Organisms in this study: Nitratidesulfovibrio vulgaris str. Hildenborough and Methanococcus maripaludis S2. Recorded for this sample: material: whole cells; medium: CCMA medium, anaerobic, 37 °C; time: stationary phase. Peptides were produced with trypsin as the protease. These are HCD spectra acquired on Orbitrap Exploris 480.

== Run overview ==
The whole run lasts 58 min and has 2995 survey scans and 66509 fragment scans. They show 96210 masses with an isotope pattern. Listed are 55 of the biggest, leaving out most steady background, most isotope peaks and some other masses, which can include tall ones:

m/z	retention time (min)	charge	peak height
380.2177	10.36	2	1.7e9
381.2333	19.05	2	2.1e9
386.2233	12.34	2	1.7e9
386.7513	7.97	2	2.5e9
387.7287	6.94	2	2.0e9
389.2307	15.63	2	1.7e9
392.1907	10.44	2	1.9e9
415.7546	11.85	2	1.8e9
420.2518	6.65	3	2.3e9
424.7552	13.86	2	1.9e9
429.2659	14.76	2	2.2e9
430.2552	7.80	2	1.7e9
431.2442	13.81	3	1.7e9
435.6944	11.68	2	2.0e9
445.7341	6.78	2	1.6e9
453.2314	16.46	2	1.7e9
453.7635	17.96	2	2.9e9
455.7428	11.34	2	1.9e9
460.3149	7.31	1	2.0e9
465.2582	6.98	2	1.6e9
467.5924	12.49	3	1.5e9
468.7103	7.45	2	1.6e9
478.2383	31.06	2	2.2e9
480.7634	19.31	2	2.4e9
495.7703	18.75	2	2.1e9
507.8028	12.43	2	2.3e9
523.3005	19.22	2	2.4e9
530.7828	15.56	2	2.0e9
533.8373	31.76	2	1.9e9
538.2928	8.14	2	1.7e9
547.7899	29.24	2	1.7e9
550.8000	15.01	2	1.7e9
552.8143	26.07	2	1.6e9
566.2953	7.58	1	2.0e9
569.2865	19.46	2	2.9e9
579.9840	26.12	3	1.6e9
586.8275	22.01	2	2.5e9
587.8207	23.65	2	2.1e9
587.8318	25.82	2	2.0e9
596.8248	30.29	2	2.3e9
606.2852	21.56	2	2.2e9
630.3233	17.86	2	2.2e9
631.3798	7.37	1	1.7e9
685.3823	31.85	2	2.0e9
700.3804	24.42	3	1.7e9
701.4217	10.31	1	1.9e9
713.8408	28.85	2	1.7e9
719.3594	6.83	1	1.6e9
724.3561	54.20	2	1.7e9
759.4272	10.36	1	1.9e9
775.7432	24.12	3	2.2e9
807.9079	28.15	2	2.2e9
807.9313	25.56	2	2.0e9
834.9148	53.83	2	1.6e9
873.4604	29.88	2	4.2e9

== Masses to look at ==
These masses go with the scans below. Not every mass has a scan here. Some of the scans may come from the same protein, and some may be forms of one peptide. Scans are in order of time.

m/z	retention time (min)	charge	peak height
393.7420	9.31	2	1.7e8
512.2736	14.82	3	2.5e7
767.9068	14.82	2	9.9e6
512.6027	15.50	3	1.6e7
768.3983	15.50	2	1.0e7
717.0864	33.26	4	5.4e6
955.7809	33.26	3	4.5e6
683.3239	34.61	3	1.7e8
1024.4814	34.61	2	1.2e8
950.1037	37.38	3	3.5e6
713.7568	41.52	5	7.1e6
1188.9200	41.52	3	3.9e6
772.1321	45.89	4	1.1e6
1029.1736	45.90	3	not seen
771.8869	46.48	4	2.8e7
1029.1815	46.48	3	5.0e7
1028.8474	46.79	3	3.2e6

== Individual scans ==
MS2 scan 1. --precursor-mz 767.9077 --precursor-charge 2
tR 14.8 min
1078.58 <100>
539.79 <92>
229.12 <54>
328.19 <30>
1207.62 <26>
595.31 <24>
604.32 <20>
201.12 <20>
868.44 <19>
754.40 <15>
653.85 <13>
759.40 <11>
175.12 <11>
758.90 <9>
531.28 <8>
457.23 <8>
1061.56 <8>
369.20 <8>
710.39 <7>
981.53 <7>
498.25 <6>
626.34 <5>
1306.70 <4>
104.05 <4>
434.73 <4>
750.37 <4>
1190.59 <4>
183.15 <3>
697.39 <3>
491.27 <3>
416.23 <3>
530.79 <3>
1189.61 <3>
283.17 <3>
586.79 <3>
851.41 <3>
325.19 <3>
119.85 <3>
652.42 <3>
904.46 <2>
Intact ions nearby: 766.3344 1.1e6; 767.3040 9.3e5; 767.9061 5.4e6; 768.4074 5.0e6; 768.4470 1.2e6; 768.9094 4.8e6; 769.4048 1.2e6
Candidates, best first:
1. DLVEPLNGAKEGHR (confidence 0.99)
Protein: Methyl-coenzyme M reductase subunit gamma (mcrG, Q6LWZ6, Methanococcus maripaludis)
Peak identities:
y1+ +R 175.12
y3+ +GH 369.20
y4+ +E 498.25
y5+ +K 626.34
y7+ +GA 754.40
y8+ +N 868.44
y8++ 434.73
y9+ +L 981.53
y9++ 491.27
y10+ +P 1078.58
y10++ 539.79
y11+ +E 1207.62
y11++ 604.32
y12+ +V 1306.70
y12++ 653.85
y13++ +L 710.39
b2+ +DL 229.12
b3+ +V 328.19
b4+ +E 457.23
y8-NH3+ 851.41
y10-NH3+ 1061.56
y10-H2O++ 530.79
y10-NH3++ 531.28
y11-H2O+ 1189.61
y11-NH3+ 1190.59
y11-H2O++ 595.31
a2+ 201.12
precursor-H2O++ 758.90
precursor-NH3++ 759.40
internal PLN 325.19

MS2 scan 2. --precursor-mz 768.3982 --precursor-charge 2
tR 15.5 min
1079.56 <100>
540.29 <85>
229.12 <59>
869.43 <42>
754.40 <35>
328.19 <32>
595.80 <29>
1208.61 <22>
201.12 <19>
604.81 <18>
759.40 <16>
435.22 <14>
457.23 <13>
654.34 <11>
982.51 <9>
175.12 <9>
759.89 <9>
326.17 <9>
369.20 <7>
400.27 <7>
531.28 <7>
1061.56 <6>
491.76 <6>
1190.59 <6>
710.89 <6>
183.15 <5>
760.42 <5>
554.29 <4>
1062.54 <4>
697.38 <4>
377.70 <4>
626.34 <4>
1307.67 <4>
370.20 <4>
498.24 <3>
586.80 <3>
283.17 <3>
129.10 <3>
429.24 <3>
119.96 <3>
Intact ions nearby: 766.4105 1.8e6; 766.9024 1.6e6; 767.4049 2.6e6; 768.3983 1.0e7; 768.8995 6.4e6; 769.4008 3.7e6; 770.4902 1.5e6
Compared with scan 1, the neutral mass is about 0.98 Da heavier. The peaks in common include that scan's b2+, b3+, b4+, y1+, y3+, y4+, y5+ and y7+. Moved by the same mass, divided by the ion's charge: that scan's y8+ to 869.43, y8++ to 435.22, y9+ to 982.51, y9++ to 491.76, y10+ to 1079.56.
Candidates, best first:
1. DLVEPLN[Deamidated]GAKEGHR (confidence 0.99)
Protein: Methyl-coenzyme M reductase subunit gamma (mcrG, Q6LWZ6, Methanococcus maripaludis)
Peak identities:
y1+ +R 175.12
y3+ +GH 369.20
y4+ +E 498.24
y5+ +K 626.34
y6+ +A 697.38
y7+ +G 754.40
y7++ 377.70
y8+ +N[Deamidated] 869.43
y8++ 435.22
y9+ +L 982.51
y9++ 491.76
y10+ +P 1079.56
y10++ 540.29
y11+ +E 1208.61
y11++ 604.81
y12+ +V 1307.67
y12++ 654.34
y13++ +L 710.89
b2+ +DL 229.12
b3+ +V 328.19
b4+ +E 457.23
b5+ +P 554.29
y10-H2O+ 1061.56
y10-NH3+ 1062.54
y10-H2O++ 531.28
y11-H2O+ 1190.59
y11-H2O++ 595.80
a2+ 201.12
a4+ 429.24
precursor-H2O++ 759.40
precursor-NH3++ 759.89
internal VEP 326.17

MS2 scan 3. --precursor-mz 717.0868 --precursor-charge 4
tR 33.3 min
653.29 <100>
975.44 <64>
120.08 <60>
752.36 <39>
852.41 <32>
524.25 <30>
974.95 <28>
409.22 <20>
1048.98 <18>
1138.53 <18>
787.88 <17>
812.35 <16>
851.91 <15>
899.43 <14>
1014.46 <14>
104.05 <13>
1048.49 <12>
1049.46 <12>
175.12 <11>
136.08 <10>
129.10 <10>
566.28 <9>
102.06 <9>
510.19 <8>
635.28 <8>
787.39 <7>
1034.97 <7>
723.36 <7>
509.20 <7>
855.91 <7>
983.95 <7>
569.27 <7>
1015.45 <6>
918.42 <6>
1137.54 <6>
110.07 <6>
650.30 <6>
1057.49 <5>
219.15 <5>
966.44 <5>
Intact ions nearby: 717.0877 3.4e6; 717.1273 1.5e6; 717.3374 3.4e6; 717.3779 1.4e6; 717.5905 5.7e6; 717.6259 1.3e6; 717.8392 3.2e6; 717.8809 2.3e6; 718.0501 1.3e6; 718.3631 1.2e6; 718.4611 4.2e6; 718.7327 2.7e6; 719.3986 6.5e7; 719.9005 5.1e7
Candidates, best first:
1. QPGEDYKTVHPPLEEMDFVEDYAR (confidence 0.90)
Protein: Methyl-coenzyme M reductase subunit gamma (mcrG, Q6LWZ6, Methanococcus maripaludis)
Peak identities:
y1+ +R 175.12
y3+ +YA 409.22
y4+ +D 524.25
y5+ +E 653.29
y6+ +V 752.36
y7+ +F 899.43
y8+ +D 1014.46
b17++ 983.95
b18++ +F 1057.49
y5-H2O+ 635.28
b5-H2O+ 509.20
b5-NH3+ 510.19
b10-H2O+ 1137.54
b10-NH3+ 1138.53
b10-H2O++ 569.27
b13-NH3++ 723.36
b14-H2O++ 787.39
b14-NH3++ 787.88
b15-H2O++ 851.91
b15-NH3++ 852.41
b17-H2O++ 974.95
b17-NH3++ 975.44
b18-H2O++ 1048.49
b18-NH3++ 1048.98
internal PPLEE 566.28
imm E 102.06
imm M 104.05
imm H 110.07
imm F 120.08
imm Y 136.08

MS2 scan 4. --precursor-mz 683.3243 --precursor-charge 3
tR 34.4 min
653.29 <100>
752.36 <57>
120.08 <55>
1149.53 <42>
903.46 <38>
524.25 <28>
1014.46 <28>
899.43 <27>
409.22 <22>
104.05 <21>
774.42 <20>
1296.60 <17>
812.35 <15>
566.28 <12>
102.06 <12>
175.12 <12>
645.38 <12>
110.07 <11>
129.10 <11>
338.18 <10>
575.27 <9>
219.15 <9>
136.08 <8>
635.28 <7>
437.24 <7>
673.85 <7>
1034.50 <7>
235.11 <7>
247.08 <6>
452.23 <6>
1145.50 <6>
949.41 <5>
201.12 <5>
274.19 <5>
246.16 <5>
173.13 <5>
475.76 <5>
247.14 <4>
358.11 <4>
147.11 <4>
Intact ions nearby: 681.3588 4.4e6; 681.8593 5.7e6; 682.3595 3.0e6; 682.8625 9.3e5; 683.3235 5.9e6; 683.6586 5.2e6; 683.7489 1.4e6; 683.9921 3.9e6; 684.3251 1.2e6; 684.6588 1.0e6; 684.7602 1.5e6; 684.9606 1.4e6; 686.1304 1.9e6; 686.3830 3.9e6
Against scan 3, this peptide measures about 817.37 Da lighter. Recurring here: that scan's y1+, y3+, y4+, y5+, y6+, y7+ and y8+. Shifted by that mass, divided by the ion's charge: that scan's b17++ to 575.27 (b10++ here).
Candidates, best first:
1. TVHPPLEEMDFVEDYAR (confidence 0.99)
Protein: Methyl-coenzyme M reductase subunit gamma (mcrG, Q6LWZ6, Methanococcus maripaludis)
Peak identities:
y1+ +R 175.12
y2+ +A 246.16
y3+ +Y 409.22
y4+ +D 524.25
y5+ +E 653.29
y6+ +V 752.36
y7+ +F 899.43
y8+ +D 1014.46
y9+ +M 1145.50
b2+ +TV 201.12
b3+ +H 338.18
b6+ +PPL 645.38
b7+ +E 774.42
b8+ +E 903.46
b8++ 452.23
b9+ +M 1034.50
b10+ +D 1149.53
b10++ 575.27
b11+ +F 1296.60
y5-H2O+ 635.28
a2+ 173.13
internal FV-CO 219.15
internal YA 235.11
internal MD 247.08
internal FV 247.14
internal PPLE 437.24
internal PPLEE 566.28
imm E 102.06
imm M 104.05
imm H 110.07
imm F 120.08
imm Y 136.08

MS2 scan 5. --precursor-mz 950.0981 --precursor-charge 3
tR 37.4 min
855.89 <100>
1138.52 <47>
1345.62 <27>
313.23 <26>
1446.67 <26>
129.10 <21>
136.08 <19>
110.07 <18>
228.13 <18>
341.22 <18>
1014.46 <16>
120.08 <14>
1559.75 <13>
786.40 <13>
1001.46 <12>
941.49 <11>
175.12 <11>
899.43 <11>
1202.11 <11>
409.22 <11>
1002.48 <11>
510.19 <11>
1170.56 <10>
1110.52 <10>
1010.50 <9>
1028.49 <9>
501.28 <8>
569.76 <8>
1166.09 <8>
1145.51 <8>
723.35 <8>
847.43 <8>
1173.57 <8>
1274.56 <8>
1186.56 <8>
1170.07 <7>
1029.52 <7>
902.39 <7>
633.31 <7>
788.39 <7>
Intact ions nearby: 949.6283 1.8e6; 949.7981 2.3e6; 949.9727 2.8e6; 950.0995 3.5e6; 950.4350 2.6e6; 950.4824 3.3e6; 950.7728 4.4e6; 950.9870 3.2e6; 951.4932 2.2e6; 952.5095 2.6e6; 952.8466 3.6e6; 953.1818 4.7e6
Against scan 3, this peptide measures about 17.05 Da lighter. Shared peaks include that scan's y1+, y3+, y7+ and y8+.
Candidates, best first:
1. [Gln->pyro-Glu]-QPGEDYKTVHPPLEEMDFVEDYAR (confidence 0.90)
Protein: Methyl-coenzyme M reductase subunit gamma (mcrG, Q6LWZ6, Methanococcus maripaludis)
Peak identities:
y1+ +R 175.12
y3+ +YA 409.22
y7+ 899.43
y8+ +D 1014.46
y9+ +M 1145.51
y14++ 855.89
y19++ 1170.07
b5+ 510.19
b8+ +YKT 902.39
b9+ +V 1001.46
b10+ +H 1138.52
b10++ 569.76
b13++ +PPL 723.35
a10+ 1110.52
imm H 110.07
imm F 120.08
imm Y 136.08

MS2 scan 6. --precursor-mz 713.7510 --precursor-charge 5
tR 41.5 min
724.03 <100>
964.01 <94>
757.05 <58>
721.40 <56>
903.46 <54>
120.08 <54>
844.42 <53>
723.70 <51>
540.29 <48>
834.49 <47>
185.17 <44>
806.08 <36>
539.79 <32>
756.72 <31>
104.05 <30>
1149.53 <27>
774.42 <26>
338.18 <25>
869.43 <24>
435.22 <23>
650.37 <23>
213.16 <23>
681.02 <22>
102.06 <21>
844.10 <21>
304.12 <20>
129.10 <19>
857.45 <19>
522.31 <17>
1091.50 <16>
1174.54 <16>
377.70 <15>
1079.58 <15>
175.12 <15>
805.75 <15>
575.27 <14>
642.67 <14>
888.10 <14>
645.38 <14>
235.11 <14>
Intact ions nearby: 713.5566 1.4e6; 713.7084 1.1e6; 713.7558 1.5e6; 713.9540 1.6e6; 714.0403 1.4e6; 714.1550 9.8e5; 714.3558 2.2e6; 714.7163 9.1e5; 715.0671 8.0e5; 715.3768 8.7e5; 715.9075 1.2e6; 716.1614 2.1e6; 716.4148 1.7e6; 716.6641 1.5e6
Compared with scan 2, the neutral mass is about 2028.94 Da heavier. Recurring here: scan 2's y1+, y7++, y8+, y8++, y10+ and y10++.
Candidates, best first:
1. TVHPPLEEMDFVEDYARDLVEPLN[Deamidated]GAKEGHR (confidence 0.85)
2. something unlisted (confidence 0.15)
Protein: Methyl-coenzyme M reductase subunit gamma (mcrG, Q6LWZ6, Methanococcus maripaludis)
Peak identities:
y1+ +R 175.12
y7++ 377.70
y8+ +N[Deamidated] 869.43
y8++ 435.22
y10+ +PL 1079.58
y10++ 540.29
y17+++ 642.67
y18+++ +D 681.02
y19+++ +E 724.03
y20+++ +V 757.05
y21+++ +F 806.08
y22+++ +D 844.42
y23+++ +M 888.10
b3+ +TVH 338.18
b6+ +PPL 645.38
b7+ +E 774.42
b8+ +E 903.46
b10+ +MD 1149.53
b10++ 575.27
internal LV-CO 185.17
internal LV 213.16
internal YA 235.11
imm E 102.06
imm M 104.05
imm F 120.08

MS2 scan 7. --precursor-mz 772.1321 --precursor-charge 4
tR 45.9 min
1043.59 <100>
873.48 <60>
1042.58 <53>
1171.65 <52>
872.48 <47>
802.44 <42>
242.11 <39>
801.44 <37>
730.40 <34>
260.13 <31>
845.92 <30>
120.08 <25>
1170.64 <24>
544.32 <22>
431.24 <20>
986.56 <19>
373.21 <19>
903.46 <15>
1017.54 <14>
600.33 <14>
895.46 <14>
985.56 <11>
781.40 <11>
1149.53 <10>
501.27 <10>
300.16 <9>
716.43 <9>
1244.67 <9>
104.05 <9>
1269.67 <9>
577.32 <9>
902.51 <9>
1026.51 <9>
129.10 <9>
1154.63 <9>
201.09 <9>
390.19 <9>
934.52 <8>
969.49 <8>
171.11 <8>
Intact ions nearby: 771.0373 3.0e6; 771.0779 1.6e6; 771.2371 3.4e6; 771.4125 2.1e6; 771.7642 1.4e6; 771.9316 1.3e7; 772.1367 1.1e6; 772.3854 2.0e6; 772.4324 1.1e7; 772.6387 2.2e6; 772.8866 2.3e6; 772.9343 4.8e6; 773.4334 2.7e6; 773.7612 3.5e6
Candidates, best first:
1. TVHPPLEEMDFVEDYARDLVEPLN[Deamidated]GAK (confidence 0.80)
2. something unlisted (confidence 0.20)
Protein: Methyl-coenzyme M reductase subunit gamma (mcrG, Q6LWZ6, Methanococcus maripaludis), if the peptide is right
Peak identities:
y6+ 600.33
y14++ 781.40
y15++ +E 845.92
y16++ +V 895.46
y18++ +DF 1026.51
b8+ 903.46
b10+ +MD 1149.53
y1-H2O+ 129.10
imm M 104.05
imm F 120.08

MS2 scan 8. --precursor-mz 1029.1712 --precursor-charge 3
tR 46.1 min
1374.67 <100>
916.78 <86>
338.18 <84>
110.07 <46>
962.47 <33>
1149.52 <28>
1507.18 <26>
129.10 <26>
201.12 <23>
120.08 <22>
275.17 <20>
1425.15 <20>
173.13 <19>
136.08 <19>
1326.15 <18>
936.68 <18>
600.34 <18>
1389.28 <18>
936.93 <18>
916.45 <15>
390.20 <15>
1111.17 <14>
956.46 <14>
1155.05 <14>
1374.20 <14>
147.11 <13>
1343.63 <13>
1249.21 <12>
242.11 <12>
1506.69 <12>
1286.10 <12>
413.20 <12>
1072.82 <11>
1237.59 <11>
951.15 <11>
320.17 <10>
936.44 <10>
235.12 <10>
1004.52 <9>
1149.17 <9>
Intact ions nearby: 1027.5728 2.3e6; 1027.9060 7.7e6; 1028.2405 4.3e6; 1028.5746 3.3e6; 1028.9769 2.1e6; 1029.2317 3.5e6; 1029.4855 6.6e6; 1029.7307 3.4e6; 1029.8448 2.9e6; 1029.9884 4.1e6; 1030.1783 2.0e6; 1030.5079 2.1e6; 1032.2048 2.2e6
Against scan 6, the neutral mass is about 479.23 Da lighter. Recurring here: scan 6's b3+ and b10+. Shifted by that mass: scan 6's y8+ to 390.20 (y4+ here), y10+ to 600.34 (y6+ here).
Candidates, best first:
1. TVHPPLEEMDFVEDYARDLVEPLN[Deamidated]GAK (confidence 0.90)
Protein: Methyl-coenzyme M reductase subunit gamma (mcrG, Q6LWZ6, Methanococcus maripaludis)
Peak identities:
y1+ +K 147.11
y3+ +GA 275.17
y4+ +N[Deamidated] 390.20
y6+ +PL 600.34
y23++ 1326.15
y24++ +P 1374.67
y24+++ 916.78
y25+++ +H 962.47
b2+ +TV 201.12
b3+ +H 338.18
b10+ 1149.52
y1-H2O+ 129.10
b3-H2O+ 320.17
b13-H2O+ 1506.69
a2+ 173.13
internal HP 235.12
imm H 110.07
imm F 120.08
imm Y 136.08

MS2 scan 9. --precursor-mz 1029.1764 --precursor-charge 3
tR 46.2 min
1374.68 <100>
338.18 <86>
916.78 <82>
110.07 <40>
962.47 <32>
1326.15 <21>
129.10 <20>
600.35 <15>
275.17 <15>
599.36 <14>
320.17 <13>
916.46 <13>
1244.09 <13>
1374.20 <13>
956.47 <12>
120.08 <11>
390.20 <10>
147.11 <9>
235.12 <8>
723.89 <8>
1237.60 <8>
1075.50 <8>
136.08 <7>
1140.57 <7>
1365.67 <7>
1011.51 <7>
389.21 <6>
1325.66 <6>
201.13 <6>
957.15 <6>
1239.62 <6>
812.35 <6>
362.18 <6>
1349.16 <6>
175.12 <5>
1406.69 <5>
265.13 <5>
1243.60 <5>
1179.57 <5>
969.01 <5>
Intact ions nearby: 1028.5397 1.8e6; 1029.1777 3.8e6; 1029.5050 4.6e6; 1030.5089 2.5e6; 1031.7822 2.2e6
Candidates, best first:
1. TVHPPLEEMDFVEDYARDLVEPLN[Deamidated]GAK (confidence 0.45)
2. something unlisted (confidence 0.55)
Protein: Methyl-coenzyme M reductase subunit gamma (mcrG, Q6LWZ6, Methanococcus maripaludis), if the peptide is right
Peak identities:
y1+ +K 147.11
y3+ +GA 275.17
y4+ +N[Deamidated] 390.20
y6+ +PL 600.35
y13++ 723.89
y17++ 969.01
y23++ 1326.15
y24++ +P 1374.68
y24+++ 916.78
y25+++ +H 962.47
b2+ +TV 201.13
b3+ +H 338.18
b21++ 1243.60
y1-H2O+ 129.10
y24-H2O++ 1365.67
b3-H2O+ 320.17
internal HP 235.12
imm H 110.07
imm F 120.08
imm Y 136.08
b21++ M+1 1244.09

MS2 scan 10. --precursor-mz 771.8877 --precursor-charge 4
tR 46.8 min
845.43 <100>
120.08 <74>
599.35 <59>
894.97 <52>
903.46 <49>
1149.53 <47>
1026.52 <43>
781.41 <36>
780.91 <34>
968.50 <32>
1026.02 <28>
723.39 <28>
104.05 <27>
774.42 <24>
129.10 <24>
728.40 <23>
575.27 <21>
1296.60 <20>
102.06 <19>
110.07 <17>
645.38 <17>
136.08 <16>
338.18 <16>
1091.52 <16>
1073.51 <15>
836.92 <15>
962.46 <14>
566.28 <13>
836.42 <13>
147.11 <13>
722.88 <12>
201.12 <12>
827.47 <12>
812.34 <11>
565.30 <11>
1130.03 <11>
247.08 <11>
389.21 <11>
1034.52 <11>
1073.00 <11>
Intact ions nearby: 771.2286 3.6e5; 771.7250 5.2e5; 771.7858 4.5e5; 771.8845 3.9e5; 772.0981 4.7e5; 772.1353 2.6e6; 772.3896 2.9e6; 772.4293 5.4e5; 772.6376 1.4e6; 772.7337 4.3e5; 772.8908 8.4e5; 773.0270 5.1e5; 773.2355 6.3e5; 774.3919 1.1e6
Compared with scan 8, this peptide measures about 0.97 Da lighter. Recurring here: that scan's b2+, b3+, b10+ and y1+.
Candidates, best first:
1. TVHPPLEEMDFVEDYARDLVEPLNGAK (confidence 0.99)
Protein: Methyl-coenzyme M reductase subunit gamma (mcrG, Q6LWZ6, Methanococcus maripaludis)
Peak identities:
y1+ +K 147.11
y4+ +NGA 389.21
y6+ +PL 599.35
y7+ +E 728.40
y8+ +V 827.47
y13++ 723.39
y14++ +D 780.91
y15++ +E 845.43
y16++ +V 894.97
y17++ +F 968.50
y18++ +D 1026.02
b2+ +TV 201.12
b3+ +H 338.18
b6+ +PPL 645.38
b7+ +E 774.42
b8+ +E 903.46
b10+ +MD 1149.53
b10++ 575.27
b11+ +F 1296.60
y1-H2O+ 129.10
y15-H2O++ 836.42
y15-NH3++ 836.92
internal MD 247.08
internal PPLEE 566.28
imm E 102.06
imm M 104.05
imm H 110.07
imm F 120.08
imm Y 136.08
y14++ M+1 781.41
y18++ M+1 1026.52

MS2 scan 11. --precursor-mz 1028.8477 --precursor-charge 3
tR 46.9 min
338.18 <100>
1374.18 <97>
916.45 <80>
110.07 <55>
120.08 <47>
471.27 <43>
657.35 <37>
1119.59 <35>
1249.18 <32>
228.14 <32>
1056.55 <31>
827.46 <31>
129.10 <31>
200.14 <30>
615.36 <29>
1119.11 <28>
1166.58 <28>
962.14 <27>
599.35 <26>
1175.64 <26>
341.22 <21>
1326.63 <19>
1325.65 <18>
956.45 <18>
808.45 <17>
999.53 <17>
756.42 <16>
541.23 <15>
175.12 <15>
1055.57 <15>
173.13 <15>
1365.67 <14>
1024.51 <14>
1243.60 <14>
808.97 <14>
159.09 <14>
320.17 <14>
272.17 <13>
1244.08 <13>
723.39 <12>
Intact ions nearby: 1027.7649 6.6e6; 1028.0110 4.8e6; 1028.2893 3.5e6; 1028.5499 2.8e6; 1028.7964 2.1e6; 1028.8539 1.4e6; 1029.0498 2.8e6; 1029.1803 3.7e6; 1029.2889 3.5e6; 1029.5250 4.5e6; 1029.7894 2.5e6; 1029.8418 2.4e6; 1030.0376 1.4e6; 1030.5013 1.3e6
Same neutral mass as scan 10, at another charge and at about the same time. Shared peaks include scan 10's b3+, y6+, y8+ and y13++.
Candidates, best first:
1. TVHPPLEEMDFVEDYARDLVEPLNGAK (confidence 0.60)
2. something unlisted (confidence 0.40)
Protein: Methyl-coenzyme M reductase subunit gamma (mcrG, Q6LWZ6, Methanococcus maripaludis), if the peptide is right
Peak identities:
y6+ 599.35
y8+ +VE 827.46
y10+ +DL 1055.57
y13++ +YAR 723.39
y23++ 1325.65
y24++ +P 1374.18
y24+++ 916.45
y25+++ +H 962.14
b3+ +TVH 338.18
b21++ 1243.60
y1-H2O+ 129.10
y2-H2O+ 200.14
y24-NH3++ 1365.67
b3-H2O+ 320.17
b7-H2O+ 756.42
a2+ 173.13
imm H 110.07
imm F 120.08
Probable co-eluting peptide: NLIFGANYLQSHILHFYHLSAQDFVQGPDTAPFVPR, charge 4, m/z 1029.03; its peaks: y1+ 175.12, b2+ 228.14, y2+ 272.17, b3+ 341.22, y5+ 615.36, y9+ 999.53, y10+ 1056.55

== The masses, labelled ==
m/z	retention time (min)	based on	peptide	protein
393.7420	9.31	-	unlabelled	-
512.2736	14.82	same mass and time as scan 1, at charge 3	DLVEPLNGAKEGHR	mcrG
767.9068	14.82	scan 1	DLVEPLNGAKEGHR	mcrG
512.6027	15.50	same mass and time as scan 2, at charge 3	DLVEPLN[Deamidated]GAKEGHR	mcrG
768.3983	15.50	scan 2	DLVEPLN[Deamidated]GAKEGHR	mcrG
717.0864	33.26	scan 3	QPGEDYKTVHPPLEEMDFVEDYAR	mcrG
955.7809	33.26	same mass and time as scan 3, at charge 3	QPGEDYKTVHPPLEEMDFVEDYAR	mcrG
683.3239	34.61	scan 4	TVHPPLEEMDFVEDYAR	mcrG
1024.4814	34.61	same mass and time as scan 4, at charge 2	TVHPPLEEMDFVEDYAR	mcrG
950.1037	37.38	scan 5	[Gln->pyro-Glu]-QPGEDYKTVHPPLEEMDFVEDYAR	mcrG
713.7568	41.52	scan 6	TVHPPLEEMDFVEDYARDLVEPLN[Deamidated]GAKEGHR	mcrG
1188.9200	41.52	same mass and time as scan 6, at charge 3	TVHPPLEEMDFVEDYARDLVEPLN[Deamidated]GAKEGHR	mcrG
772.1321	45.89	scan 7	TVHPPLEEMDFVEDYARDLVEPLN[Deamidated]GAK (uncertain)	mcrG, if the peptide is right
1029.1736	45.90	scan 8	TVHPPLEEMDFVEDYARDLVEPLN[Deamidated]GAK	mcrG
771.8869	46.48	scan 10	TVHPPLEEMDFVEDYARDLVEPLNGAK	mcrG
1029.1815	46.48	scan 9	TVHPPLEEMDFVEDYARDLVEPLN[Deamidated]GAK (only a guess)	mcrG, if the peptide is right
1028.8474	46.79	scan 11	TVHPPLEEMDFVEDYARDLVEPLNGAK (uncertain)	mcrG, if the peptide is right

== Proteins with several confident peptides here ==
- Scans 1, 2, 3, 4, 5, 6, 8 and 10: 5 peptides of Methyl-coenzyme M reductase subunit gamma (mcrG, Q6LWZ6, Methanococcus maripaludis). These scans cover residues 47-84 of its 260 residues. Scans 7, 9 and 11 may belong here too.